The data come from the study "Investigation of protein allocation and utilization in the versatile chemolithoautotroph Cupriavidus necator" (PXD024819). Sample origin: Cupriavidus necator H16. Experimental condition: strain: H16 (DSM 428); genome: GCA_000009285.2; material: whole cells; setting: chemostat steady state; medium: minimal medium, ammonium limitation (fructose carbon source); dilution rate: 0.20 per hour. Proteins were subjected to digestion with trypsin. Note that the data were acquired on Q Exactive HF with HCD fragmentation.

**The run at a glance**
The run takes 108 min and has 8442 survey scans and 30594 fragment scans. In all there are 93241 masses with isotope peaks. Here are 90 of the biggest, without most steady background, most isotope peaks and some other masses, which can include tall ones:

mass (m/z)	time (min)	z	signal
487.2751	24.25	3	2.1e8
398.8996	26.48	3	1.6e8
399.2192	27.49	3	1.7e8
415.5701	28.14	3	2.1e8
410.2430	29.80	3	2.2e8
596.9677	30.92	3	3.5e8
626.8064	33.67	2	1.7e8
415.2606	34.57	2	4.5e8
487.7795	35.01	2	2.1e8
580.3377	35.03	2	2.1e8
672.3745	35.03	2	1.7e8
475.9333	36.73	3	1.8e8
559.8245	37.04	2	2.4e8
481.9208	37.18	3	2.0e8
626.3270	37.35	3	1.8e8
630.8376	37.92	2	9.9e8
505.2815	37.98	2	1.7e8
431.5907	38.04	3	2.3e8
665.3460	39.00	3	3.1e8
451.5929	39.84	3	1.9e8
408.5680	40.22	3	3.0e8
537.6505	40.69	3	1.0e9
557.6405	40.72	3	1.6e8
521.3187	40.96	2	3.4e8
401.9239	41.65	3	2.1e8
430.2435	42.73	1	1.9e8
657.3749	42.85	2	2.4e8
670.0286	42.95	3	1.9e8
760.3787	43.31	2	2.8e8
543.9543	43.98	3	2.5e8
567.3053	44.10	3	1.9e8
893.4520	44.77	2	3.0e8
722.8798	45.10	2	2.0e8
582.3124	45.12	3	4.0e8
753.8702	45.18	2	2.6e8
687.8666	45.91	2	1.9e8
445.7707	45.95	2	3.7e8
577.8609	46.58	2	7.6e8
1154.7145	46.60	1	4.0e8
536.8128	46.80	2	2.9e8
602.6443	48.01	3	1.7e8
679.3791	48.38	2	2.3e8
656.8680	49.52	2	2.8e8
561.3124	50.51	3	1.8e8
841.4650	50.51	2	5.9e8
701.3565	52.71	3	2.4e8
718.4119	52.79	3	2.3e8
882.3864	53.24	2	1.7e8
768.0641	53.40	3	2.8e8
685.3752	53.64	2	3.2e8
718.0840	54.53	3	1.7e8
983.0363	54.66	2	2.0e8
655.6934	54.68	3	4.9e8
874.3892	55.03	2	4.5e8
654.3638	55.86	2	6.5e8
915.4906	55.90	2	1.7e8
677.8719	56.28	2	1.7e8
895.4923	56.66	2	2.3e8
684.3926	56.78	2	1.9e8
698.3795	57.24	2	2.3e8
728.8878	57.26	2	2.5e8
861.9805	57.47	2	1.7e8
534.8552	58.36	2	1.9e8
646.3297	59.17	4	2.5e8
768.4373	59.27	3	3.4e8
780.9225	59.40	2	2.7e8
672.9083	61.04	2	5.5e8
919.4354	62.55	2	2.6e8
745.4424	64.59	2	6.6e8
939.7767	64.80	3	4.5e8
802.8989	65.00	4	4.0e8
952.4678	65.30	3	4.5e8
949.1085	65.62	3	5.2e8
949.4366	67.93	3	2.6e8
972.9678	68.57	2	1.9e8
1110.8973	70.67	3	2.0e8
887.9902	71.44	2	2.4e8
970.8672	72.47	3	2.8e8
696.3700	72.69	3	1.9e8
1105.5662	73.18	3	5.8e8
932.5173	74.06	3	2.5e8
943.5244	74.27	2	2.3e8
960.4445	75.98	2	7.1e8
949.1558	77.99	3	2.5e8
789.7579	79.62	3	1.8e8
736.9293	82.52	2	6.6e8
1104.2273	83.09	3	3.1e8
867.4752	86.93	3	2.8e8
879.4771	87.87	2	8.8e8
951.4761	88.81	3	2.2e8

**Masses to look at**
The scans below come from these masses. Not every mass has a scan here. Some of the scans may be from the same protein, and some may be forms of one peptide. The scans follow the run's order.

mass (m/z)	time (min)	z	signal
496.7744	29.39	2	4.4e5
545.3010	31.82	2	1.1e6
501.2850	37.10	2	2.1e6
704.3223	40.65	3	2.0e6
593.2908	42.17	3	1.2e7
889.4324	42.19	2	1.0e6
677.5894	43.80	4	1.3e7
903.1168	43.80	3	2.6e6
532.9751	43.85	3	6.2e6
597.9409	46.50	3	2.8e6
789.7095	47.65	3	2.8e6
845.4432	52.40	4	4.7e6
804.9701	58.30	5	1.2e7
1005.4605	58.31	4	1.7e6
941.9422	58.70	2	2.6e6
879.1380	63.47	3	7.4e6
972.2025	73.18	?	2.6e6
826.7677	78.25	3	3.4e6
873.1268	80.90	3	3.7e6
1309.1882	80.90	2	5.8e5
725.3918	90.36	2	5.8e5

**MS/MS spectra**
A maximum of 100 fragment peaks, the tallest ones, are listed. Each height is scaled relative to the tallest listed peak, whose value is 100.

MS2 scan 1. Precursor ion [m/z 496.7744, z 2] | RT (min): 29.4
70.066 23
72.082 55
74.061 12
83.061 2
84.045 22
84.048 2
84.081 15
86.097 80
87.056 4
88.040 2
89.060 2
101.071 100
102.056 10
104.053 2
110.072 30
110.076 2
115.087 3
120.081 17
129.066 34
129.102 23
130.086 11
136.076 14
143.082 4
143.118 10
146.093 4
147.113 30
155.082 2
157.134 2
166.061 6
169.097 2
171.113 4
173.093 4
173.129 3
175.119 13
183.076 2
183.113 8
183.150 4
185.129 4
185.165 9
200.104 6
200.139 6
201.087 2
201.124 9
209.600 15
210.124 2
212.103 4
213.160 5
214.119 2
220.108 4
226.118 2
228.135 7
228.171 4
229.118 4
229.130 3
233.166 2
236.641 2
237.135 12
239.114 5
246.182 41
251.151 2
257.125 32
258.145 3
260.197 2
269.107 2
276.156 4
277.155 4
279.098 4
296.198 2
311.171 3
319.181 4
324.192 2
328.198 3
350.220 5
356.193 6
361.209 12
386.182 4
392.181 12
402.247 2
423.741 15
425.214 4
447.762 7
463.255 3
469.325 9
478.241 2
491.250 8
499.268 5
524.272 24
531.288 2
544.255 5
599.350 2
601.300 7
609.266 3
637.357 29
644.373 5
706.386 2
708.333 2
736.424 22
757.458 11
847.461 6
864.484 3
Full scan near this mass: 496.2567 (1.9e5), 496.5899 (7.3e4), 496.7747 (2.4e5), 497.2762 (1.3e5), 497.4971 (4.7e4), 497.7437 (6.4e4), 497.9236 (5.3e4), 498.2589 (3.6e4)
Hits:
1. GAQVIYDVK (99%)
From: Phosphomannomutase (manB2, Q0K7R0)
Annotation:
- 147.113: y1+
- 246.182: y2+
- 361.209: y3+
- 524.272: y4+
- 637.357: y5+
- 319.181: y5++
- 736.424: y6+
- 864.484: y7+
- 129.066: b2+
- 257.125: b3+
- 356.193: b4+
- 129.102: y1-H2O+
- 130.086: y1-NH3+
- 228.171: y2-H2O+
- 847.461: y7-NH3+
- 423.741: y7-H2O++
- 239.114: b3-H2O+
- 101.071: a2+
- 229.130: a3+
- 328.198: a4+
- 185.165: VI-CO internal
- 200.104: AQ internal
- 200.139: QV-CO internal
- 213.160: VI internal
- 228.135: QV internal
- 277.155: IY internal
- 279.098: YD internal
- 392.181: IYD internal
- 491.250: VIYD internal
- 72.082: immonium V
- 84.045: immonium Q-NH3
- 84.081: immonium K-NH3
- 86.097: immonium L/I
- 88.040: immonium D
- 136.076: immonium Y

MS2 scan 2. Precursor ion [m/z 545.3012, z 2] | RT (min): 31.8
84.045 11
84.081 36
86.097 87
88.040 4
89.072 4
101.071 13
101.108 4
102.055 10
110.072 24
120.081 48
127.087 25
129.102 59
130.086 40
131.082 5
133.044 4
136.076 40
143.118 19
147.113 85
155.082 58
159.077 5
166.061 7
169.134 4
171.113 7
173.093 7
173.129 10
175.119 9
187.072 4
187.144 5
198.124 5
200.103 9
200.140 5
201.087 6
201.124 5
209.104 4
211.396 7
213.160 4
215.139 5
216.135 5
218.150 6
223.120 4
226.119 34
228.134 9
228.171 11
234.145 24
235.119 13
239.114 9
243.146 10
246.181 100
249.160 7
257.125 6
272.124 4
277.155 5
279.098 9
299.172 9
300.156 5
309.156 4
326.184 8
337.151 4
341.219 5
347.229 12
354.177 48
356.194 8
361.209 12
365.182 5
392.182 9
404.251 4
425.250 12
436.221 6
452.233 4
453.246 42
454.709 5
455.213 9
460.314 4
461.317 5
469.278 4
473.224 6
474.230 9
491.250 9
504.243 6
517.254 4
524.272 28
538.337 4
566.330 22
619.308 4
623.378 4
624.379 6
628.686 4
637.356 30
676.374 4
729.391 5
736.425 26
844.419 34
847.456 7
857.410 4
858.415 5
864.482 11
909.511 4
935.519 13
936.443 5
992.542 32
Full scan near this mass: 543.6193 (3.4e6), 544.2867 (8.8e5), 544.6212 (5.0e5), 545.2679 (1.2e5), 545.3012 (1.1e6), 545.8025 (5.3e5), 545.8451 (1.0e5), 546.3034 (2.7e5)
Against scan 1, this peptide measures about 97.05 Da heavier. Recurring here: that scan's y1+, y2+, y3+, y4+, y5+, y6+ and y7+. Shifted by that mass: that scan's b2+ to 226.119 (b3+ here), b3+ to 354.177 (b4+ here), b4+ to 453.246 (b5+ here).
Hits:
1. PGAQVIYDVK (99%)
From: Phosphomannomutase (manB2, Q0K7R0)
Annotation:
- 147.113: y1+
- 246.181: y2+
- 361.209: y3+
- 524.272: y4+
- 637.356: y5+
- 736.425: y6+
- 864.482: y7+
- 935.519: y8+
- 992.542: y9+
- 155.082: b2+
- 226.119: b3+
- 354.177: b4+
- 453.246: b5+
- 566.330: b6+
- 729.391: b7+
- 844.419: b8+
- 129.102: y1-H2O+
- 130.086: y1-NH3+
- 228.171: y2-H2O+
- 847.456: y7-NH3+
- 337.151: b4-NH3+
- 436.221: b5-NH3+
- 127.087: a2+
- 198.124: a3+
- 326.184: a4+
- 425.250: a5+
- 538.337: a6+
- 200.103: AQ internal
- 200.140: QV-CO internal
- 213.160: VI internal
- 228.134: QV internal
- 249.160: IY-CO internal
- 257.125: GAQ internal
- 277.155: IY internal
- 279.098: YD internal
- 299.172: AQV internal
- 341.219: QVI internal
- 356.194: GAQV internal
- 392.182: IYD internal
- 491.250: VIYD internal
- 84.045: immonium Q-NH3
- 84.081: immonium K-NH3
- 86.097: immonium L/I
- 88.040: immonium D
- 101.071: immonium Q
- 101.108: immonium K
- 136.076: immonium Y

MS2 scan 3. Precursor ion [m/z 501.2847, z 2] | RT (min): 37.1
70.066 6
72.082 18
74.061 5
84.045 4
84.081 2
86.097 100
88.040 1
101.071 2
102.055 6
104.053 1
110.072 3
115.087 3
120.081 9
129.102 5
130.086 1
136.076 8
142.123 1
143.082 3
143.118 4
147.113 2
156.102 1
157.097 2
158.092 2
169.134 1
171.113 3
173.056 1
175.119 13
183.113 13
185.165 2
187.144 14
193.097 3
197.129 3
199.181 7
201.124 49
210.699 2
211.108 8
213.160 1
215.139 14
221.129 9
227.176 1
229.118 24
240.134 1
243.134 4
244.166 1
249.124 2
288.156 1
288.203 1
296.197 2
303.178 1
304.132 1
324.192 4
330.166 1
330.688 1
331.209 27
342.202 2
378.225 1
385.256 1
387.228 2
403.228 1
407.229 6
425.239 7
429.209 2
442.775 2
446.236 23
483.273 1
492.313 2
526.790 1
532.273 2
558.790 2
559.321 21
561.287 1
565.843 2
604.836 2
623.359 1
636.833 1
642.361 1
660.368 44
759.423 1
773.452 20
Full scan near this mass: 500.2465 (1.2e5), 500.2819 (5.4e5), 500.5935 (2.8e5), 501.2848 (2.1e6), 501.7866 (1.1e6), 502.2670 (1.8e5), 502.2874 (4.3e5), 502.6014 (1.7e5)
Hits:
1. EVITIDGVR (99%)
From: Phosphomannomutase (manB2, Q0K7R0)
Annotation:
- 175.119: y1+
- 331.209: y3+
- 446.236: y4+
- 559.321: y5+
- 660.368: y6+
- 330.688: y6++
- 773.452: y7+
- 387.228: y7++
- 229.118: b2+
- 342.202: b3+
- 158.092: y1-NH3+
- 429.209: y4-NH3+
- 642.361: y6-H2O+
- 378.225: y7-H2O++
- 211.108: b2-H2O+
- 324.192: b3-H2O+
- 425.239: b4-H2O+
- 102.055: a1+
- 201.124: a2+
- 129.102: GV-CO internal
- 157.097: GV internal
- 173.056: DG internal
- 185.165: VI-CO internal
- 187.144: IT-CO internal
- 197.129: IT-H2O internal
- 213.160: VI internal
- 215.139: IT internal
- 330.166: TID internal
- 72.082: immonium V
- 74.061: immonium T
- 84.045: immonium E-H2O
- 86.097: immonium L/I
- 88.040: immonium D

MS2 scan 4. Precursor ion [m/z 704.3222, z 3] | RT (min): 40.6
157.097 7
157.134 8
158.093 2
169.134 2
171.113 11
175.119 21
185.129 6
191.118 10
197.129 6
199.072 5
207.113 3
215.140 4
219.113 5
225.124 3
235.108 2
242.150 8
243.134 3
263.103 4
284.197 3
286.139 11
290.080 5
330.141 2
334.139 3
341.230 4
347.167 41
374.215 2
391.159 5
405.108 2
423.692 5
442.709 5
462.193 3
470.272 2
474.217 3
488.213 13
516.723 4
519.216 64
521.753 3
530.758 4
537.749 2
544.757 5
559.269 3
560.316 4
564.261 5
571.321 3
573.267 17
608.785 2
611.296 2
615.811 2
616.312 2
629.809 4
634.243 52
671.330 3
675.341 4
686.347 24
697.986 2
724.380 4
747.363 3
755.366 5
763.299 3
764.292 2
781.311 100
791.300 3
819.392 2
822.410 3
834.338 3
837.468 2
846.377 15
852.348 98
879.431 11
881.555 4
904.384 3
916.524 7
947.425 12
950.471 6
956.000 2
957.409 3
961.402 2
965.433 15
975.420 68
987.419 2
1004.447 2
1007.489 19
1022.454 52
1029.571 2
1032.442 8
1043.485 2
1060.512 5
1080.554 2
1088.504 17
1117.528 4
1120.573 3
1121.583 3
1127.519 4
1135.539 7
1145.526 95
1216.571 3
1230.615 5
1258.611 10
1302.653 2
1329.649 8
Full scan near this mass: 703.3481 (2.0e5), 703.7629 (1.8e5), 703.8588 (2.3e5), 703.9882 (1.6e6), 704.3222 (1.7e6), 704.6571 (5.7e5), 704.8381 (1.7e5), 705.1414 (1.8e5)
Hits:
1. ALRETDC[Carbamidomethyl]ELGLAFDGDGDR at M+1 (99%)
From: Phosphomannomutase (manB2, Q0K7R0)
Annotation:
- 175.119: y1+
- 347.167: y3+
- 462.193: y4+
- 519.216: y5+
- 634.243: y6+
- 781.311: y7+
- 391.159: y7++
- 852.348: y8+
- 965.433: y9+
- 1022.454: y10+
- 1135.539: y11+
- 185.129: b2+
- 341.230: b3+
- 470.272: b4+
- 571.321: b5+
- 686.347: b6+
- 846.377: b7+
- 423.692: b7++
- 975.420: b8+
- 488.213: b8++
- 1088.504: b9+
- 544.757: b9++
- 1145.526: b10+
- 573.267: b10++
- 1258.611: b11+
- 629.809: b11++
- 1329.649: b12+
- 158.093: y1-NH3+
- 330.141: y3-NH3+
- 763.299: y7-H2O+
- 764.292: y7-NH3+
- 834.338: y8-H2O+
- 947.425: y9-H2O+
- 474.217: y9-H2O++
- 1004.447: y10-H2O+
- 1117.528: y11-H2O+
- 559.269: y11-H2O++
- 957.409: b8-H2O+
- 1127.519: b10-H2O+
- 564.261: b10-H2O++
- 157.134: a2+
- 1060.512: a9+
- 1230.615: a11+
- 697.986: p-H2O+++
- 171.113: LG internal
- 191.118: AF-CO internal
- 215.140: EL-CO internal
- 219.113: AF internal
- 225.124: EL-H2O internal
- 235.108: FD-CO internal
- 242.150: GLA internal
- 243.134: EL internal
- 263.103: FD internal
- 284.197: LGL internal
- 290.080: C[Carbamidomethyl]E internal
- 334.139: AFD internal
- 405.108: DC[Carbamidomethyl]E internal

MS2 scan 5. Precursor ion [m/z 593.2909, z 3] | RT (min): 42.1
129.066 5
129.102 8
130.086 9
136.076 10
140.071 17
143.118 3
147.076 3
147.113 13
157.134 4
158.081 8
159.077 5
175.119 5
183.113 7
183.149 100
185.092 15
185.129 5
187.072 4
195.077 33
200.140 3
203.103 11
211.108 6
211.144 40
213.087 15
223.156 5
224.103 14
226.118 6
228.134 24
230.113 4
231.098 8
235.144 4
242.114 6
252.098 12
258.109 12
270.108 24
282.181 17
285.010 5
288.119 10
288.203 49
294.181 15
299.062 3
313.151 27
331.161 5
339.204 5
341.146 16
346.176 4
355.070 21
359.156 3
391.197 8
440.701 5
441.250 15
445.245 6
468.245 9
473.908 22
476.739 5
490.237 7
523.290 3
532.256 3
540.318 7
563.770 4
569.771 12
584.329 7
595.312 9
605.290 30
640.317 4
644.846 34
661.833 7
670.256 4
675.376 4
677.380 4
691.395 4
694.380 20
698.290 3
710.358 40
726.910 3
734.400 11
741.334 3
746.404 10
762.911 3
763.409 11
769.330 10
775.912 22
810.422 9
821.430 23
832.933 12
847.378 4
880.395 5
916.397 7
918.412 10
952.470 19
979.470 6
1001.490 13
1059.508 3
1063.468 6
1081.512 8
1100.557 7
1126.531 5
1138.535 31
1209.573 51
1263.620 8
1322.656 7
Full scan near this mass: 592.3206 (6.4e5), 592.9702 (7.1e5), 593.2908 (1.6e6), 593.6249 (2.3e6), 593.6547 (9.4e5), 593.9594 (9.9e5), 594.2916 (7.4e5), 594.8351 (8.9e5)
Hits:
1. ETGAPIAGEMSGHVFFK (99%)
From: Phosphomannomutase (manB2, Q0K7R0)
Annotation:
- 147.113: y1+
- 294.181: y2+
- 441.250: y3+
- 540.318: y4+
- 677.380: y5+
- 734.400: y6+
- 821.430: y7+
- 952.470: y8+
- 476.739: y8++
- 1081.512: y9+
- 1138.535: y10+
- 569.771: y10++
- 1209.573: y11+
- 605.290: y11++
- 1322.656: y12+
- 661.833: y12++
- 710.358: y13++
- 231.098: b2+
- 288.119: b3+
- 359.156: b4+
- 129.102: y1-H2O+
- 130.086: y1-NH3+
- 523.290: y4-NH3+
- 532.256: y9-H2O++
- 213.087: b2-H2O+
- 270.108: b3-H2O+
- 341.146: b4-H2O+
- 203.103: a2+
- 331.161: a4+
- 226.118: GAP internal
- 230.113: TGA internal
- 258.109: AGE internal
- 282.181: API internal
- 339.204: GAPI internal
- 468.245: PIAGE internal

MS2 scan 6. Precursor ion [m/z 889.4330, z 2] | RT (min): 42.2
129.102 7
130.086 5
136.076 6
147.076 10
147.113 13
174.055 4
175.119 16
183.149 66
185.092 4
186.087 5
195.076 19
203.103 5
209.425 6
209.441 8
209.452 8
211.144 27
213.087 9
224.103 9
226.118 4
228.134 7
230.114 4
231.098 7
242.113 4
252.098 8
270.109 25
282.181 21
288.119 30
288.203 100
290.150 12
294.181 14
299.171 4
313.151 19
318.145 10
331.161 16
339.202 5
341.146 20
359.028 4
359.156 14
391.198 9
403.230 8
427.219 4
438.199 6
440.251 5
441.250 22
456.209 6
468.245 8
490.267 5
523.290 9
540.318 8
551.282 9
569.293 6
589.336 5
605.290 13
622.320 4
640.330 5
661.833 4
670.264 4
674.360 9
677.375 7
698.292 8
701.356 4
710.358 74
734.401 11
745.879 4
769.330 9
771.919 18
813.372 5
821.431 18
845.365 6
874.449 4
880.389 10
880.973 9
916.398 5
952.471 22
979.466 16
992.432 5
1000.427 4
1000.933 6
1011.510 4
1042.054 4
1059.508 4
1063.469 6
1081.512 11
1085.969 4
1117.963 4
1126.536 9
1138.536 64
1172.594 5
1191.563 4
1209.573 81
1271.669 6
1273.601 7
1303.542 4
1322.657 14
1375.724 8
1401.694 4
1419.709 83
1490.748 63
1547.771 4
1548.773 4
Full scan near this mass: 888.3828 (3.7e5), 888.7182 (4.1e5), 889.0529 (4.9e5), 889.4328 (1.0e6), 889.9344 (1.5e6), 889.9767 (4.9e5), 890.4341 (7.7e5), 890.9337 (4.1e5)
Same neutral mass as scan 5, in a different charge state and at about the same time. Shared peaks include that scan's y8+, y9+, y10+, y11+, y11++, y12+, y12++ and y13++.
Hits:
1. ETGAPIAGEMSGHVFFK (99%)
From: Phosphomannomutase (manB2, Q0K7R0)
Annotation:
- 147.113: y1+
- 294.181: y2+
- 441.250: y3+
- 540.318: y4+
- 677.375: y5+
- 734.401: y6+
- 821.431: y7+
- 952.471: y8+
- 1081.512: y9+
- 1138.536: y10+
- 1209.573: y11+
- 605.290: y11++
- 1322.657: y12+
- 661.833: y12++
- 1419.709: y13+
- 710.358: y13++
- 1490.748: y14+
- 745.879: y14++
- 1547.771: y15+
- 231.098: b2+
- 288.119: b3+
- 359.156: b4+
- 456.209: b5+
- 569.293: b6+
- 640.330: b7+
- 129.102: y1-H2O+
- 130.086: y1-NH3+
- 523.290: y4-NH3+
- 1191.563: y11-H2O+
- 1401.694: y13-H2O+
- 701.356: y13-H2O++
- 213.087: b2-H2O+
- 270.109: b3-H2O+
- 341.146: b4-H2O+
- 438.199: b5-H2O+
- 551.282: b6-H2O+
- 622.320: b7-H2O+
- 203.103: a2+
- 331.161: a4+
- 183.149: PI-CO internal
- 211.144: PI internal
- 226.118: GAP internal
- 230.114: TGA internal
- 282.181: API internal
- 339.202: GAPI internal
- 468.245: PIAGE internal
- 1548.773: y15+ M+1

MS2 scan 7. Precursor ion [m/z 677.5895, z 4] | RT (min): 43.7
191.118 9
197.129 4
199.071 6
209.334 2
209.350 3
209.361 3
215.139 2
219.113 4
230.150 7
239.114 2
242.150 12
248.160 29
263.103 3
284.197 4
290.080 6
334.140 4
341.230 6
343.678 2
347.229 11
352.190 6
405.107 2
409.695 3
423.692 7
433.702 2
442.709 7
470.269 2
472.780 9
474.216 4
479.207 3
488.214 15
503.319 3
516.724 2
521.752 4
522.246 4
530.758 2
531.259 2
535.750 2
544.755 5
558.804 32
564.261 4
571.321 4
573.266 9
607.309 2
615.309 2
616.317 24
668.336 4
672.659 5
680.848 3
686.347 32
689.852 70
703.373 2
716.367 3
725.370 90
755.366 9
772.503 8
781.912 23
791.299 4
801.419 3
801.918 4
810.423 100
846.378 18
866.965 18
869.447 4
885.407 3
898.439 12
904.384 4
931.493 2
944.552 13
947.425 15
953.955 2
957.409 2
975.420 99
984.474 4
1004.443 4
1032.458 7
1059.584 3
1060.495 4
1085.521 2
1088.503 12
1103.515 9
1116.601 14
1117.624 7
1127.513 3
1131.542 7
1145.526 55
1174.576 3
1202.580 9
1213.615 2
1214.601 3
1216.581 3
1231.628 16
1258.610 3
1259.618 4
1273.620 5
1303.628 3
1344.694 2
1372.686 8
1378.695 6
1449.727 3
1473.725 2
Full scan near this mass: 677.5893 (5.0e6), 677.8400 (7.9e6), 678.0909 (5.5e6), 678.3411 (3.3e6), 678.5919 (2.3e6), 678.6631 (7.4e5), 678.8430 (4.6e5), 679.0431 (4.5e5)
Hits:
1. ALRETDC[Carbamidomethyl]ELGLAFDGDGDRLGVVTK (99%)
From: Phosphomannomutase (manB2, Q0K7R0)
Annotation:
- 248.160: y2+
- 347.229: y3+
- 503.319: y5+
- 772.503: y7+
- 944.552: y9+
- 472.780: y9++
- 1059.584: y10+
- 1116.601: y11+
- 558.804: y11++
- 1231.628: y12+
- 616.317: y12++
- 1378.695: y13+
- 689.852: y13++
- 1449.727: y14+
- 725.370: y14++
- 781.912: y15++
- 810.423: y16++
- 866.965: y17++
- 931.493: y18++
- 341.230: b3+
- 470.269: b4+
- 571.321: b5+
- 686.347: b6+
- 343.678: b6++
- 846.378: b7+
- 423.692: b7++
- 975.420: b8+
- 488.214: b8++
- 1088.503: b9+
- 544.755: b9++
- 1145.526: b10+
- 573.266: b10++
- 1258.610: b11+
- 230.150: y2-H2O+
- 215.139: y4-NH3++
- 1213.615: y12-H2O+
- 1214.601: y12-NH3+
- 607.309: y12-H2O++
- 680.848: y13-H2O++
- 716.367: y14-H2O++
- 801.419: y16-H2O++
- 1060.495: y20-NH3++
- 668.336: b6-H2O+
- 957.409: b8-H2O+
- 479.207: b8-H2O++
- 535.750: b9-H2O++
- 1127.513: b10-H2O+
- 564.261: b10-H2O++
- 947.425: a8+
- 191.118: AF-CO internal
- 219.113: AF internal
- 242.150: GLA internal
- 263.103: FD internal
- 284.197: LGL internal
- 290.080: C[Carbamidomethyl]E internal
- 334.140: AFD internal
- 405.107: DC[Carbamidomethyl]E internal
- 801.918: y16-H2O++ M+1
- 1259.618: b11+ M+1

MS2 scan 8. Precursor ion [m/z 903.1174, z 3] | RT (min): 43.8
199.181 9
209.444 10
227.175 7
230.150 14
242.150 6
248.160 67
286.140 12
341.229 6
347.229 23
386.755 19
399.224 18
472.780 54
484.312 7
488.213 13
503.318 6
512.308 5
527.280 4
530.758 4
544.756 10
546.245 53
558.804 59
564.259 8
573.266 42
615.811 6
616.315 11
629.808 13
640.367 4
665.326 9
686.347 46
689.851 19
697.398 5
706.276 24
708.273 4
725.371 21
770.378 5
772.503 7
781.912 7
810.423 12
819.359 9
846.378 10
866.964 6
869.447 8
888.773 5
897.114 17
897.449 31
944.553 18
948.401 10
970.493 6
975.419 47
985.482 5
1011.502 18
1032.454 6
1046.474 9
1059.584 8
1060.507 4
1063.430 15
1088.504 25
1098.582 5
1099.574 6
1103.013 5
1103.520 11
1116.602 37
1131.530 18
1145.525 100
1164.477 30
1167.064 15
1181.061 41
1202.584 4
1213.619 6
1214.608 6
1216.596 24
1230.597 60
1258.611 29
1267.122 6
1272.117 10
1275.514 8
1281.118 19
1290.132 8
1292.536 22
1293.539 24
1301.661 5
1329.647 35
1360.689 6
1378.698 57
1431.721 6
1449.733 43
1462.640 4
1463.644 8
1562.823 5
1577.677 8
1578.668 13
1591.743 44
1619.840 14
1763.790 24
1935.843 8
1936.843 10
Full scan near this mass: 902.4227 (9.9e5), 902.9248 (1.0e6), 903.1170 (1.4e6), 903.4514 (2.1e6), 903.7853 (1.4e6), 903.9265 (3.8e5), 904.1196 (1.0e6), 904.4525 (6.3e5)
The same neutral mass as scan 7, in a different charge state and at about the same time. The peaks in common include scan 7's y12++, y13+, y13++, y14+, y14++, y15++, y16++ and y17++.
Hits:
1. ALRETDC[Carbamidomethyl]ELGLAFDGDGDRLGVVTK (99%)
From: Phosphomannomutase (manB2, Q0K7R0)
Annotation:
- 248.160: y2+
- 347.229: y3+
- 503.318: y5+
- 772.503: y7+
- 386.755: y7++
- 944.553: y9+
- 472.780: y9++
- 1059.584: y10+
- 1116.602: y11+
- 558.804: y11++
- 616.315: y12++
- 1378.698: y13+
- 689.851: y13++
- 1449.733: y14+
- 725.371: y14++
- 1562.823: y15+
- 781.912: y15++
- 1619.840: y16+
- 810.423: y16++
- 866.964: y17++
- 1011.502: y19++
- 341.229: b3+
- 686.347: b6+
- 846.378: b7+
- 975.419: b8+
- 488.213: b8++
- 1088.504: b9+
- 544.756: b9++
- 1145.525: b10+
- 573.266: b10++
- 1258.611: b11+
- 629.808: b11++
- 1329.647: b12+
- 665.326: b12++
- 1591.743: b14+
- 1763.790: b16+
- 1935.843: b18+
- 1046.474: b19++
- 1103.013: b20++
- 1131.530: b21++
- 1181.061: b22++
- 1230.597: b23++
- 1281.118: b24++
- 230.150: y2-H2O+
- 1098.582: y11-H2O+
- 1099.574: y11-NH3+
- 1213.619: y12-H2O+
- 1214.608: y12-NH3+
- 1360.689: y13-H2O+
- 1431.721: y14-H2O+
- 1060.507: y20-NH3++
- 564.259: b10-H2O++
- 1272.117: b24-H2O++
- 897.114: p-H2O+++
- 897.449: p-NH3+++
- 242.150: GLA internal
- 1103.520: b20++ M+1
- 1936.843: b18+ M+1
Probably co-isolated: ILDGLQTDELC[Carbamidomethyl]PC[Carbamidomethyl]NR (2+), giving b2+ 227.175, b4+ 399.224, b5+ 512.308, y4+ 546.245, b6+ 640.367, y5+ 706.276, y6+ 819.359, y7+ 948.401, b9+ 985.482, y8+ 1063.430, y9+ 1164.477, y10+ 1292.536, y12+ 1462.640, y13+ 1577.677

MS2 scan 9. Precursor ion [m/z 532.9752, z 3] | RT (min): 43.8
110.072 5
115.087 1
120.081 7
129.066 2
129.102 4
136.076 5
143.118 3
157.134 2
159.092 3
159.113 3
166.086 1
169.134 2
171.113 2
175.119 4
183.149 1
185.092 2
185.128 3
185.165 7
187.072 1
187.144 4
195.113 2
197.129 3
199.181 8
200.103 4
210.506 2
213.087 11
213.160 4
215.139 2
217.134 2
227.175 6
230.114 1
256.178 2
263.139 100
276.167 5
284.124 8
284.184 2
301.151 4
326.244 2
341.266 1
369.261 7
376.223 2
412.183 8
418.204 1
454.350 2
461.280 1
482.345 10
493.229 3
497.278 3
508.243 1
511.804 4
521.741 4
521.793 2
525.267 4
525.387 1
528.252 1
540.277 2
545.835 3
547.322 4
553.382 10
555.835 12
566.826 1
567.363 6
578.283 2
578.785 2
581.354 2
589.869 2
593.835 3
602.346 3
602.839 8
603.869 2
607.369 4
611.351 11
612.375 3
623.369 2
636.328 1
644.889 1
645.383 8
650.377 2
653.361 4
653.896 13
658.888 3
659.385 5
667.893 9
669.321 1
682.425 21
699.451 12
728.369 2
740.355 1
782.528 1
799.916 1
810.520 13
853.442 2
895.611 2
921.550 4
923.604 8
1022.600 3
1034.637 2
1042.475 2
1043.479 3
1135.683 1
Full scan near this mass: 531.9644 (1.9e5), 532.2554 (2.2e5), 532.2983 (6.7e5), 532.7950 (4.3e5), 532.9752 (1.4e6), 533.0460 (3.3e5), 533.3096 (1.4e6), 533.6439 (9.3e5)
Hits:
1. RVILAEKPDAQLPF (99%)
From: Phosphomannomutase (manB2, Q0K7R0)
Annotation:
- 166.086: y1+
- 263.139: y2+
- 376.223: y3+
- 256.178: b2+
- 369.261: b3+
- 482.345: b4+
- 553.382: b5+
- 682.425: b6+
- 810.520: b7+
- 1022.600: b9+
- 511.804: b9++
- 547.322: b10++
- 611.351: b11++
- 667.893: b12++
- 120.081: b2-NH3++
- 602.346: b11-H2O++
- 602.839: b11-NH3++
- 658.888: b12-H2O++
- 659.385: b12-NH3++
- 341.266: a3+
- 454.350: a4+
- 525.387: a5+
- 782.528: a7+
- 157.134: LA-CO internal
- 185.092: PD-CO internal
- 185.128: LA internal
- 185.165: VI-CO internal
- 187.072: DA internal
- 200.103: AQ internal
- 213.087: PD internal
- 213.160: VI internal
- 284.124: PDA internal
- 412.183: PDAQ internal
- 525.267: PDAQL internal
Probably co-isolated: LIVIIGPC[Carbamidomethyl]SIHDTR (3+), giving y1+ 175.119, b2+ 227.175, y2+ 276.167, b3+ 326.244, y4+ 528.252, y6+ 728.369, y9+ 1042.475

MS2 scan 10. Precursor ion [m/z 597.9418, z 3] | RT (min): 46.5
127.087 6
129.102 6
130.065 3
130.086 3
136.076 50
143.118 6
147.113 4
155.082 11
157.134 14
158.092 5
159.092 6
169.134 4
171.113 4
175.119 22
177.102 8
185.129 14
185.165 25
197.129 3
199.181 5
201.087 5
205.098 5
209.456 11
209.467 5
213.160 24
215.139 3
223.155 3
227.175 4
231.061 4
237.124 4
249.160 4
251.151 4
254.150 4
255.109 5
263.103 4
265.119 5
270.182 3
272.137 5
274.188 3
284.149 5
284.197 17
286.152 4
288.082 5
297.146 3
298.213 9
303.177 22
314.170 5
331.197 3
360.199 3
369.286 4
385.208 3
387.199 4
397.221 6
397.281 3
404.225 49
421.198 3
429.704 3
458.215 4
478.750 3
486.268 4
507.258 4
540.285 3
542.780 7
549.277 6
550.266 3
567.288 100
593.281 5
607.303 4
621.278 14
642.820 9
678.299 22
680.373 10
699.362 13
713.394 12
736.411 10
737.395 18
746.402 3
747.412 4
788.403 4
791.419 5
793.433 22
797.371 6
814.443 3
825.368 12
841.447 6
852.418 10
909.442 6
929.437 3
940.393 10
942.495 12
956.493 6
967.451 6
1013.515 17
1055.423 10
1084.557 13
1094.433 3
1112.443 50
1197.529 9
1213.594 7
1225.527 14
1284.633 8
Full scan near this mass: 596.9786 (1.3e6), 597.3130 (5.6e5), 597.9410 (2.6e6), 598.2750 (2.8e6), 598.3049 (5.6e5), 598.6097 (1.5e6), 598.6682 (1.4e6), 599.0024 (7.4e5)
Hits:
1. DRWYGFDDGLYTGAR (99%)
From: Phosphomannomutase (manB2, Q0K7R0)
Annotation:
- 175.119: y1+
- 303.177: y3+
- 404.225: y4+
- 567.288: y5+
- 284.149: y5++
- 680.373: y6+
- 737.395: y7+
- 852.418: y8+
- 967.451: y9+
- 272.137: b2+
- 458.215: b3+
- 621.278: b4+
- 678.299: b5+
- 825.368: b6+
- 940.393: b7+
- 1055.423: b8+
- 1112.443: b9+
- 1225.527: b10+
- 158.092: y1-NH3+
- 286.152: y3-NH3+
- 387.199: y4-NH3+
- 549.277: y5-H2O+
- 550.266: y5-NH3+
- 360.199: y7-H2O++
- 255.109: b2-NH3+
- 1094.433: b9-H2O+
- 593.281: a4+
- 797.371: a6+
- 1197.529: a10+
- 143.118: GL-CO internal
- 171.113: GL internal
- 177.102: GF-CO internal
- 205.098: GF internal
- 231.061: DD internal
- 237.124: YT-CO internal
- 263.103: FD internal
- 265.119: YT internal
- 288.082: DDG internal
- 136.076: immonium Y
- 159.092: immonium W

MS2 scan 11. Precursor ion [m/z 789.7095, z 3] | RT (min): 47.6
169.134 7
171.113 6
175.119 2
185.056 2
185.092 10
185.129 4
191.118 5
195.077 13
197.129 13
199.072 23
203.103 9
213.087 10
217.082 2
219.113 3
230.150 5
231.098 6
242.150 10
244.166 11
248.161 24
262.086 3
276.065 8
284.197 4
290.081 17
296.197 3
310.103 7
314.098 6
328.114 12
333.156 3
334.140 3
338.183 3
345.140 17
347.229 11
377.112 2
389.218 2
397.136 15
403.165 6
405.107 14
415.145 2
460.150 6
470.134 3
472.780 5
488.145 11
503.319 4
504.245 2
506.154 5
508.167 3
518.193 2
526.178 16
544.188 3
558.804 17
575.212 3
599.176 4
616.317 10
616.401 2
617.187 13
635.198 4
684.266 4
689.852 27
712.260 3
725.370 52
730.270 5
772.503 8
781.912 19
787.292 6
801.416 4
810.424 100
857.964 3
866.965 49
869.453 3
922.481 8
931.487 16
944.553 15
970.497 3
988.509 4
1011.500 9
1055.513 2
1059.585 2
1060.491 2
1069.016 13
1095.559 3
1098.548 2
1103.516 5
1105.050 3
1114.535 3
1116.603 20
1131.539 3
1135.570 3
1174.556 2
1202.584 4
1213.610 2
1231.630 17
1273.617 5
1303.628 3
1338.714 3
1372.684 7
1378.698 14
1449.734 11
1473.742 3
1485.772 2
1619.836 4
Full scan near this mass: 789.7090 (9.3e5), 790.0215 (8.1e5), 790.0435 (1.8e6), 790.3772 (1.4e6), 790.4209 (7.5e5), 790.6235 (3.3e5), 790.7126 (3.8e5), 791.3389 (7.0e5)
Compared with scan 7, the neutral mass is about 340.22 Da lighter. Recurring here: that scan's y13+, y13++, y14+, y14++, y15++, y16++, y17++ and y18++. Shifted by that mass: that scan's b5+ to 231.098 (b2+ here), b7+ to 506.154 (b4+ here), b8+ to 635.198 (b5+ here).
Hits:
1. ETDC[Carbamidomethyl]ELGLAFDGDGDRLGVVTK (99%)
From: Phosphomannomutase (manB2, Q0K7R0)
Annotation:
- 248.161: y2+
- 347.229: y3+
- 503.319: y5+
- 616.401: y6+
- 772.503: y7+
- 944.553: y9+
- 472.780: y9++
- 1059.585: y10+
- 1116.603: y11+
- 558.804: y11++
- 1231.630: y12+
- 616.317: y12++
- 1378.698: y13+
- 689.852: y13++
- 1449.734: y14+
- 725.370: y14++
- 781.912: y15++
- 1619.836: y16+
- 810.424: y16++
- 866.965: y17++
- 931.487: y18++
- 1011.500: y19++
- 1069.016: y20++
- 231.098: b2+
- 506.154: b4+
- 635.198: b5+
- 1060.491: b20++
- 230.150: y2-H2O+
- 1213.610: y12-H2O+
- 801.416: y16-H2O++
- 857.964: y17-H2O++
- 922.481: y18-H2O++
- 213.087: b2-H2O+
- 328.114: b3-H2O+
- 488.145: b4-H2O+
- 617.187: b5-H2O+
- 730.270: b6-H2O+
- 787.292: b7-H2O+
- 203.103: a2+
- 171.113: LG internal
- 185.129: LA internal
- 191.118: AF-CO internal
- 199.072: TD-H2O internal
- 217.082: TD internal
- 219.113: AF internal
- 242.150: GLA internal
- 262.086: C[Carbamidomethyl]E-CO internal
- 276.065: DC[Carbamidomethyl] internal
- 284.197: LGL internal
- 290.081: C[Carbamidomethyl]E internal
- 334.140: AFD internal
- 377.112: TDC[Carbamidomethyl] internal
- 389.218: GLAF internal
- 403.165: C[Carbamidomethyl]EL internal
- 405.107: DC[Carbamidomethyl]E internal
- 518.193: DC[Carbamidomethyl]EL internal

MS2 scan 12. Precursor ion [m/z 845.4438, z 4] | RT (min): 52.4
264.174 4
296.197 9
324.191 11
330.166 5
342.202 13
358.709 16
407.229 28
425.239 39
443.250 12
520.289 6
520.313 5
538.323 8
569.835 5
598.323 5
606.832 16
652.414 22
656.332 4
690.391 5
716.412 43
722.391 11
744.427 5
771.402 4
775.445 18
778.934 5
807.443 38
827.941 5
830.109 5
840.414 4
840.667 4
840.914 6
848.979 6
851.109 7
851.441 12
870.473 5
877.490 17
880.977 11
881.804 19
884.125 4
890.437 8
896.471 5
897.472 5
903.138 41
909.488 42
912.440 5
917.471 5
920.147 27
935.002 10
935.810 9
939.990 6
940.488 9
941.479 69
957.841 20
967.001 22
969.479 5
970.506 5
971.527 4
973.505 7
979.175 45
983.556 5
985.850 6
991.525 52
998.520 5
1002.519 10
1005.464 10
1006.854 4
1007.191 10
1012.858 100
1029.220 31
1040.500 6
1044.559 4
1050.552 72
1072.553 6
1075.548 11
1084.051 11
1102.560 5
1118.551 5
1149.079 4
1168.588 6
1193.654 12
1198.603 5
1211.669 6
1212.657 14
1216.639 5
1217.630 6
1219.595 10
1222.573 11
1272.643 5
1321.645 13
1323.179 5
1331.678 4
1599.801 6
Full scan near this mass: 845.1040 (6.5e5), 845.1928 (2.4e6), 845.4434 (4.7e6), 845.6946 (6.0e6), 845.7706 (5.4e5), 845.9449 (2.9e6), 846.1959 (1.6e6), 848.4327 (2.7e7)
Hits:
1. EVITIDGVRVEYADGFGLARPSNTTPVVVM[Oxidation]R at M+1 (99%)
From: Phosphomannomutase (manB2, Q0K7R0)
Annotation:
- 520.289: y4+
- 716.412: y6+
- 358.709: y6++
- 1216.639: y11+
- 722.391: y13++
- 778.934: y14++
- 807.443: y15++
- 880.977: y16++
- 909.488: y17++
- 967.001: y18++
- 1002.519: y19++
- 1084.051: y20++
- 851.109: y23+++
- 884.125: y24+++
- 903.138: y25+++
- 941.479: y26+++
- 979.175: y27+++
- 1012.858: y28+++
- 1050.552: y29+++
- 342.202: b3+
- 443.250: b4+
- 983.556: b9+
- 1211.669: b11+
- 1331.678: b25++
- 652.414: y6-CH4SO+
- 1102.560: y10-NH3+
- 690.391: y13-CH4SO++
- 775.445: y15-CH4SO++
- 848.979: y16-CH4SO++
- 877.490: y17-CH4SO++
- 935.002: y18-CH4SO++
- 1075.548: y20-NH3++
- 324.191: b3-H2O+
- 425.239: b4-H2O+
- 538.323: b5-H2O+
- 1193.654: b11-H2O+
- 1599.801: b15-H2O+
- 1072.553: b20-H2O++
- 1272.643: b24-NH3++
- 296.197: PVV internal
- 330.166: TID internal
- 851.441: y23+++ M+1

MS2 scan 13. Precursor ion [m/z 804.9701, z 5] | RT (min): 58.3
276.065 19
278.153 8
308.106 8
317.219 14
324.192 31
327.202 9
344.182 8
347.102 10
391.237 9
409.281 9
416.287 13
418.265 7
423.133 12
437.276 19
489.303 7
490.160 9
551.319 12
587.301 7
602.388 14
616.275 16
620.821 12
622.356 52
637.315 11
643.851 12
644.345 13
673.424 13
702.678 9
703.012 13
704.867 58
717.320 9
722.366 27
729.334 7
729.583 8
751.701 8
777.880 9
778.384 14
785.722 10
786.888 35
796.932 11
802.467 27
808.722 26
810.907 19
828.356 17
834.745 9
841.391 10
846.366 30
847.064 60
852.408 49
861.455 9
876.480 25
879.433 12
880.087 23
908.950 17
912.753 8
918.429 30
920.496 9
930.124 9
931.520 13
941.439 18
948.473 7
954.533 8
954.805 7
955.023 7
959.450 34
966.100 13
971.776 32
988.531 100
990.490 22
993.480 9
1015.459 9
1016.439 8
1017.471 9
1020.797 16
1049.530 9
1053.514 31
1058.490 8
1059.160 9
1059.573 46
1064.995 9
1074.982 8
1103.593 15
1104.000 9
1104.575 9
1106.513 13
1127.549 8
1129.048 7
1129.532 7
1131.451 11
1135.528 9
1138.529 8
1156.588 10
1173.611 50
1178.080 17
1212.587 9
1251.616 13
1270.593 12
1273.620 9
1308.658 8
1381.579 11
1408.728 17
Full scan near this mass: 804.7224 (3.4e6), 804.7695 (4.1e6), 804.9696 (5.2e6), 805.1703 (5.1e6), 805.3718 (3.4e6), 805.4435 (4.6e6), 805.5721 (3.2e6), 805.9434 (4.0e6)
Hits:
1. GLGC[Carbamidomethyl]EVTELFC[Carbamidomethyl]DVDGNFPNHHPDPAHIENLQDLMK at M+2 (98%)
From: Phosphomannomutase (manB2, Q0K7R0)
Annotation:
- 278.153: y2+
- 391.237: y3+
- 861.455: y7+
- 990.490: y8+
- 620.821: y10++
- 1408.728: y12+
- 704.867: y12++
- 810.907: y14++
- 879.433: y15++
- 1053.514: y18++
- 702.678: y18+++
- 751.701: y19+++
- 1212.587: y21++
- 808.722: y21+++
- 847.064: y22+++
- 880.087: y23+++
- 918.429: y24+++
- 971.776: y25+++
- 1020.797: y26+++
- 1058.490: y27+++
- 616.275: b6+
- 717.320: b7+
- 846.366: b8+
- 959.450: b9+
- 1106.513: b10+
- 1381.579: b12+
- 828.356: b8-H2O+
- 941.439: b9-H2O+
- 344.182: TEL internal
- 347.102: GC[Carbamidomethyl]E internal
- 423.133: FC[Carbamidomethyl]D internal
- 490.160: C[Carbamidomethyl]DVD internal
- 703.012: y18+++ M+1

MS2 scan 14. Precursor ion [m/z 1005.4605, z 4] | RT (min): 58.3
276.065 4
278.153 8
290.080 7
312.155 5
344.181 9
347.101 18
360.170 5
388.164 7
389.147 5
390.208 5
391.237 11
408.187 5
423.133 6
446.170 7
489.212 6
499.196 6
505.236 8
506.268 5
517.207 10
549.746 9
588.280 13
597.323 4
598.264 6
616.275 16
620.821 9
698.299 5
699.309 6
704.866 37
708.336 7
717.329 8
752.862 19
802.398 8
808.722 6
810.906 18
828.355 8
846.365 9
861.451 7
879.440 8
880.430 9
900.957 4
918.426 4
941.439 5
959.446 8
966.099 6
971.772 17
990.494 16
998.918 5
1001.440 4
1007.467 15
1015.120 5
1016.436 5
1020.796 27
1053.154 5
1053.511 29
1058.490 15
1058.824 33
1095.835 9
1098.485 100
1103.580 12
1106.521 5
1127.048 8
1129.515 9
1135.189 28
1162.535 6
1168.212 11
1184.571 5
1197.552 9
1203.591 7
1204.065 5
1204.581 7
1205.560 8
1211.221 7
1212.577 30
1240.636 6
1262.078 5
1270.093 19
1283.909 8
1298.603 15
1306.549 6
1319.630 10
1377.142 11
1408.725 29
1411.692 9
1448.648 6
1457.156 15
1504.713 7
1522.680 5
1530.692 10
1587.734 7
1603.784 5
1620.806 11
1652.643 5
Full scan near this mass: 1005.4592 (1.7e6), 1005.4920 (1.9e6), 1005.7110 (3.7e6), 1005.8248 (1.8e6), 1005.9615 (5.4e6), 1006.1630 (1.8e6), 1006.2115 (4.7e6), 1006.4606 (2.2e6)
Hits:
1. GLGC[Carbamidomethyl]EVTELFC[Carbamidomethyl]DVDGNFPNHHPDPAHIENLQDLMK (99%)
From: Phosphomannomutase (manB2, Q0K7R0)
Annotation:
- 278.153: y2+
- 391.237: y3+
- 506.268: y4+
- 861.451: y7+
- 990.494: y8+
- 1103.580: y9+
- 1240.636: y10+
- 620.821: y10++
- 1408.725: y12+
- 704.866: y12++
- 1620.806: y14+
- 810.906: y14++
- 879.440: y15++
- 1053.511: y18++
- 1127.048: y19++
- 1212.577: y21++
- 808.722: y21+++
- 1270.093: y22++
- 1319.630: y23++
- 1377.142: y24++
- 918.426: y24+++
- 1457.156: y25++
- 971.772: y25+++
- 1530.692: y26++
- 1020.796: y26+++
- 1058.490: y27+++
- 1135.189: y29+++
- 1168.212: y30+++
- 1211.221: y31+++
- 388.164: b4+
- 517.207: b5+
- 616.275: b6+
- 717.329: b7+
- 846.365: b8+
- 959.446: b9+
- 1106.521: b10+
- 1603.784: y14-NH3+
- 802.398: y14-NH3++
- 1204.065: y21-NH3++
- 1448.648: y25-NH3++
- 499.196: b5-H2O+
- 598.264: b6-H2O+
- 699.309: b7-H2O+
- 828.355: b8-H2O+
- 941.439: b9-H2O+
- 360.170: a4+
- 489.212: a5+
- 588.280: a6+
- 276.065: C[Carbamidomethyl]D internal
- 290.080: C[Carbamidomethyl]E internal
- 344.181: TEL internal
- 347.101: GC[Carbamidomethyl]E internal
- 389.147: C[Carbamidomethyl]EV internal
- 423.133: FC[Carbamidomethyl]D internal
- 446.170: GC[Carbamidomethyl]EV internal
- 698.299: PNHHPD internal
- 1058.824: y27+++ M+1

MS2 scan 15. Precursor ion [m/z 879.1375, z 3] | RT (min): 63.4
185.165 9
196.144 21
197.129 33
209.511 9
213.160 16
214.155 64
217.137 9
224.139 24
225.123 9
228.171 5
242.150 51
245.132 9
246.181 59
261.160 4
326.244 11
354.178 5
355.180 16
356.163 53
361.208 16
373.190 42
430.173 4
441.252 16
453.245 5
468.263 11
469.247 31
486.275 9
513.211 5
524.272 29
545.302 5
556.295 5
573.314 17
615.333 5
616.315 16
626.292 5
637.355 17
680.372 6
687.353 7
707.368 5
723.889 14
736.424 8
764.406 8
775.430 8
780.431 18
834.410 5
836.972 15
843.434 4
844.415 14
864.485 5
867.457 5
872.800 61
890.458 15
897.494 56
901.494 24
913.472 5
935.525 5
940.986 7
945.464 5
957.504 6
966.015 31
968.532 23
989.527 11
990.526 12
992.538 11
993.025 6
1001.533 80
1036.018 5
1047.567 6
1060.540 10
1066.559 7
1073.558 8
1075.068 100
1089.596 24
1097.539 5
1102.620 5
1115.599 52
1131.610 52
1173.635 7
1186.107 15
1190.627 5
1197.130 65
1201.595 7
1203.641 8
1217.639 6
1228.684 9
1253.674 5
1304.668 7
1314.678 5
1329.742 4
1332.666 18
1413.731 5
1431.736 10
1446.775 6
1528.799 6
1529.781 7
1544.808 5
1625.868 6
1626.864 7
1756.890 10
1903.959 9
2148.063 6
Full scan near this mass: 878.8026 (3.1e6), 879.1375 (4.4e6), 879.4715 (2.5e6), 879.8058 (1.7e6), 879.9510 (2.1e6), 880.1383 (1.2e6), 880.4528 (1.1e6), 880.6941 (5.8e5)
Hits:
1. QLMLFAEEILSRNPGAQVIYDVK at M+1 (99%)
From: Phosphomannomutase (manB2, Q0K7R0)
Annotation:
- 246.181: y2+
- 361.208: y3+
- 524.272: y4+
- 637.355: y5+
- 736.424: y6+
- 864.485: y7+
- 935.525: y8+
- 468.263: y8++
- 992.538: y9+
- 1089.596: y10+
- 545.302: y10++
- 1203.641: y11+
- 680.372: y12++
- 1446.775: y13+
- 723.889: y13++
- 780.431: y14++
- 836.972: y15++
- 901.494: y16++
- 966.015: y17++
- 1001.533: y18++
- 1075.068: y19++
- 1131.610: y20++
- 1197.130: y21++
- 1253.674: y22++
- 242.150: b2+
- 373.190: b3+
- 486.275: b4+
- 228.171: y2-H2O+
- 957.504: y17-NH3++
- 993.025: y18-NH3++
- 1066.559: y19-NH3++
- 224.139: b2-H2O+
- 225.123: b2-NH3+
- 355.180: b3-H2O+
- 356.163: b3-NH3+
- 469.247: b4-NH3+
- 615.333: b5-H2O+
- 616.315: b5-NH3+
- 687.353: b6-NH3+
- 764.406: b13-H2O++
- 940.986: b17-H2O++
- 990.526: b18-H2O++
- 1186.107: b21-H2O++
- 214.155: a2+
- 872.800: p-H2O+++
- 185.165: VI-CO internal
- 213.160: VI internal
- 217.137: LM-CO internal
- 245.132: LM internal
- 261.160: LF internal
- 354.178: PGAQ internal
- 453.245: PGAQV internal

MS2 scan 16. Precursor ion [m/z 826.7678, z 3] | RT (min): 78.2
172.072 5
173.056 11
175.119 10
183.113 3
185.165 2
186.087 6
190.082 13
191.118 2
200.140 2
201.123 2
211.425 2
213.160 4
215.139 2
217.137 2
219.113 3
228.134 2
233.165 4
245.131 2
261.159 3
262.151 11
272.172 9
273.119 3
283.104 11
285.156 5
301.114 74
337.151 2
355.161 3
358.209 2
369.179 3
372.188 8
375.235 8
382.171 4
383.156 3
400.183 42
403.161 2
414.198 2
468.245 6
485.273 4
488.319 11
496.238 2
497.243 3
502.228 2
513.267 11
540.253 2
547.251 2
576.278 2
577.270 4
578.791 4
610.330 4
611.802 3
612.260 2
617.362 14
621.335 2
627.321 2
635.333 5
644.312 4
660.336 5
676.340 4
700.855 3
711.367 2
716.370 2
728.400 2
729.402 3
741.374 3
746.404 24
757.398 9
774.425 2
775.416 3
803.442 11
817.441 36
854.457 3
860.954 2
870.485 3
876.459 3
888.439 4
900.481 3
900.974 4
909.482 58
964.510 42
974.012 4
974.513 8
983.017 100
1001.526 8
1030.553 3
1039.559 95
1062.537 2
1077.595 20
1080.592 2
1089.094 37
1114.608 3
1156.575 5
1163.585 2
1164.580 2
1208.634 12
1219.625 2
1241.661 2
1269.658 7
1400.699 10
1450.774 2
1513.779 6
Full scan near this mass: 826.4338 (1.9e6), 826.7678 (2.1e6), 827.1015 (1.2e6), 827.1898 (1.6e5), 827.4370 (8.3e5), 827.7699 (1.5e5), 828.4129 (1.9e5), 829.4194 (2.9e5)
Hits:
1. DGQVIFPDRQLMLFAEEILSR at M+1 (99%)
From: Phosphomannomutase (manB2, Q0K7R0)
Annotation:
- 175.119: y1+
- 262.151: y2+
- 375.235: y3+
- 488.319: y4+
- 617.362: y5+
- 746.404: y6+
- 817.441: y7+
- 964.510: y8+
- 1077.595: y9+
- 1208.634: y10+
- 803.442: y13++
- 860.954: y14++
- 909.482: y15++
- 983.017: y16++
- 1039.559: y17++
- 1089.094: y18++
- 173.056: b2+
- 301.114: b3+
- 400.183: b4+
- 513.267: b5+
- 660.336: b6+
- 1156.575: b10+
- 578.791: b10++
- 1269.658: b11+
- 635.333: b11++
- 1400.699: b12+
- 700.855: b12++
- 1513.779: b13+
- 358.209: y3-NH3+
- 728.400: y6-H2O+
- 900.481: y15-H2O++
- 900.974: y15-NH3++
- 974.012: y16-H2O++
- 1030.553: y17-H2O++
- 283.104: b3-H2O+
- 382.171: b4-H2O+
- 383.156: b4-NH3+
- 496.238: b5-NH3+
- 273.119: a3+
- 372.188: a4+
- 485.273: a5+
- 1241.661: a11+
- 183.113: LS-H2O internal
- 185.165: VI-CO internal
- 186.087: GQ internal
- 191.118: FA-CO internal
- 200.140: QV-CO internal
- 201.123: LS internal
- 213.160: VI internal
- 219.113: FA internal
- 228.134: QV internal
- 233.165: IF-CO internal
- 245.131: FP internal
- 261.159: IF internal
- 285.156: GQV internal
- 497.243: PDRQ internal
- 610.330: PDRQL internal
- 741.374: PDRQLM internal
- 729.402: y6-H2O+ M+1
- 974.513: y16-H2O++ M+1

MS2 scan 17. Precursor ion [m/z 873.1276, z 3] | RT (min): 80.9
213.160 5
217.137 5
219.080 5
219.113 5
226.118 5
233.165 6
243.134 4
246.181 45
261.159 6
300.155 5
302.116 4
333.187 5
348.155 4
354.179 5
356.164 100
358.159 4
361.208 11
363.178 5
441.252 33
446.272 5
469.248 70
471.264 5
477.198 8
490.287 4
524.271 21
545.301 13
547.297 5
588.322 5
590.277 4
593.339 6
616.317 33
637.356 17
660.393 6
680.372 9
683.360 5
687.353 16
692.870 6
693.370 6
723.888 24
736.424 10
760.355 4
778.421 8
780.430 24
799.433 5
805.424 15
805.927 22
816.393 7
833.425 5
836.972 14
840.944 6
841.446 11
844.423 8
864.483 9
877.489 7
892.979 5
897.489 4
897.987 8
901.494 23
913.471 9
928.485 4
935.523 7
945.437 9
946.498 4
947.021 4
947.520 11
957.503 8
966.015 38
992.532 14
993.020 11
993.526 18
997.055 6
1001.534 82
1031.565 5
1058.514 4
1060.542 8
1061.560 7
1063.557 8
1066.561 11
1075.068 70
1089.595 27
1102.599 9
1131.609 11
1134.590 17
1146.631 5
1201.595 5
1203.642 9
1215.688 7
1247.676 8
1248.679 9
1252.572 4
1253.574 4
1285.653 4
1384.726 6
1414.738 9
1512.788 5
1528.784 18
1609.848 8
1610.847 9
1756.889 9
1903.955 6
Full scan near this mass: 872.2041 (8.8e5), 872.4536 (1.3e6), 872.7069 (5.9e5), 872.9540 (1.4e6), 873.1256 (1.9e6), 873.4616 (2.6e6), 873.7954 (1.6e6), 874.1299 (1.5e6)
Against scan 2, the neutral mass is about 1527.77 Da heavier. Recurring here: scan 2's y2+, y3+, y4+, y5+, y6+, y7+, y8+ and y9+.
Hits:
1. [Gln->pyro-Glu]-QLMLFAEEILSRNPGAQVIYDVK (99%)
From: Phosphomannomutase (manB2, Q0K7R0)
Annotation:
- 246.181: y2+
- 361.208: y3+
- 524.271: y4+
- 637.356: y5+
- 736.424: y6+
- 864.483: y7+
- 935.523: y8+
- 992.532: y9+
- 1089.595: y10+
- 545.301: y10++
- 1203.642: y11+
- 680.372: y12++
- 723.888: y13++
- 780.430: y14++
- 836.972: y15++
- 901.494: y16++
- 966.015: y17++
- 1001.534: y18++
- 1075.068: y19++
- 1131.609: y20++
- 356.164: b3+
- 469.248: b4+
- 616.317: b5+
- 687.353: b6+
- 816.393: b7+
- 945.437: b8+
- 1058.514: b9+
- 1414.738: b12+
- 1528.784: b13+
- 892.979: y16-NH3++
- 957.503: y17-NH3++
- 993.020: y18-NH3++
- 1066.561: y19-NH3++
- 833.425: b15-NH3++
- 441.252: a4+
- 588.322: a5+
- 213.160: VI internal
- 219.113: FA internal
- 226.118: PGA internal
- 233.165: LF-CO internal
- 243.134: EI internal
- 261.159: LF internal
- 348.155: FAE internal
- 354.179: PGAQ internal
- 471.264: LSRN internal
- 477.198: FAEE internal
- 993.526: y18-NH3++ M+1

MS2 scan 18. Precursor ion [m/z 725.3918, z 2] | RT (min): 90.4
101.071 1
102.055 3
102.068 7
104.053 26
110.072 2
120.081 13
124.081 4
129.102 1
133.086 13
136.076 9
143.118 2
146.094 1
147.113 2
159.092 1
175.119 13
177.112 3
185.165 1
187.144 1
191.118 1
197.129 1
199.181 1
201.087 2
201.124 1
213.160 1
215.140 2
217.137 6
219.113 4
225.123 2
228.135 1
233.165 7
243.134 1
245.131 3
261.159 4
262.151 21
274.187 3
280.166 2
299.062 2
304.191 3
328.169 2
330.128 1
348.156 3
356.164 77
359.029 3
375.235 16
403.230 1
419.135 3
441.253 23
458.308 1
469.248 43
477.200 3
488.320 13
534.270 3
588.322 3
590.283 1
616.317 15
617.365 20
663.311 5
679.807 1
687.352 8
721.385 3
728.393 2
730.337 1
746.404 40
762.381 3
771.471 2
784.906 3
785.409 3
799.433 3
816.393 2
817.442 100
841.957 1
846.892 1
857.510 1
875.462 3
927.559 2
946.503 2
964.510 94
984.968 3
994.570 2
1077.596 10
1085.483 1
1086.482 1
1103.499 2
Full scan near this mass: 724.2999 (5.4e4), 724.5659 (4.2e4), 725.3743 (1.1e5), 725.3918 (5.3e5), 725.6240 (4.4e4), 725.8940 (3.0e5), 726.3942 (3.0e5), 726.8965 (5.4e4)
Hits:
1. QLMLFAEEILSR (99%)
From: Phosphomannomutase (manB2, Q0K7R0)
Annotation:
- 175.119: y1+
- 262.151: y2+
- 375.235: y3+
- 488.320: y4+
- 617.365: y5+
- 746.404: y6+
- 817.442: y7+
- 964.510: y8+
- 1077.596: y9+
- 728.393: y6-H2O+
- 799.433: y7-H2O+
- 946.503: y8-H2O+
- 225.123: b2-NH3+
- 356.164: b3-NH3+
- 469.248: b4-NH3+
- 616.317: b5-NH3+
- 687.352: b6-NH3+
- 816.393: b7-NH3+
- 101.071: a1+
- 191.118: FA-CO internal
- 201.087: AE internal
- 201.124: LS internal
- 215.140: EI-CO internal
- 217.137: LM-CO internal
- 219.113: FA internal
- 233.165: LF-CO internal
- 243.134: EI internal
- 245.131: LM internal
- 261.159: LF internal
- 330.128: AEE internal
- 348.156: FAE internal
- 477.200: FAEE internal
- 102.055: immonium E
- 104.053: immonium M
- 120.081: immonium F

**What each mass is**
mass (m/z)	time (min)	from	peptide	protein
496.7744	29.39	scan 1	GAQVIYDVK	manB2
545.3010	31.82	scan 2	PGAQVIYDVK	manB2
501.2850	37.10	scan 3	EVITIDGVR	manB2
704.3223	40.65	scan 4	ALRETDC[Carbamidomethyl]ELGLAFDGDGDR at M+1	manB2
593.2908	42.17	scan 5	ETGAPIAGEMSGHVFFK	manB2
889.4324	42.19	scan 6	ETGAPIAGEMSGHVFFK	manB2
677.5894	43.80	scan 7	ALRETDC[Carbamidomethyl]ELGLAFDGDGDRLGVVTK	manB2
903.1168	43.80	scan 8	ALRETDC[Carbamidomethyl]ELGLAFDGDGDRLGVVTK	manB2
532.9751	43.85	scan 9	RVILAEKPDAQLPF	manB2
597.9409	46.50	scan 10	DRWYGFDDGLYTGAR	manB2
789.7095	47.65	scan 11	ETDC[Carbamidomethyl]ELGLAFDGDGDRLGVVTK	manB2
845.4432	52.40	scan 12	EVITIDGVRVEYADGFGLARPSNTTPVVVM[Oxidation]R at M+1	manB2
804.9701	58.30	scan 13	GLGC[Carbamidomethyl]EVTELFC[Carbamidomethyl]DVDGNFPNHHPDPAHIENLQDLMK at M+2	manB2
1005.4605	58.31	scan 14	GLGC[Carbamidomethyl]EVTELFC[Carbamidomethyl]DVDGNFPNHHPDPAHIENLQDLMK	manB2
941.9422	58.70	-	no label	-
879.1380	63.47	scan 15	QLMLFAEEILSRNPGAQVIYDVK at M+1	manB2
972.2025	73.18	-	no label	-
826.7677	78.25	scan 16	DGQVIFPDRQLMLFAEEILSR at M+1	manB2
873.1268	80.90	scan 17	[Gln->pyro-Glu]-QLMLFAEEILSRNPGAQVIYDVK	manB2
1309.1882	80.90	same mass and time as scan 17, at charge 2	[Gln->pyro-Glu]-QLMLFAEEILSRNPGAQVIYDVK	manB2
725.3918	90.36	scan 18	QLMLFAEEILSR	manB2

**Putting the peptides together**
- Scans 1, 2, 3, 4, 5, 6, 7, 8, 9, 10, 11, 12, 13, 14, 15, 16, 17 and 18: 14 peptides of Phosphomannomutase (manB2, Q0K7R0). These scans cover residues 192-283, 315-346, 400-430 and 448-461 of its 461 residues.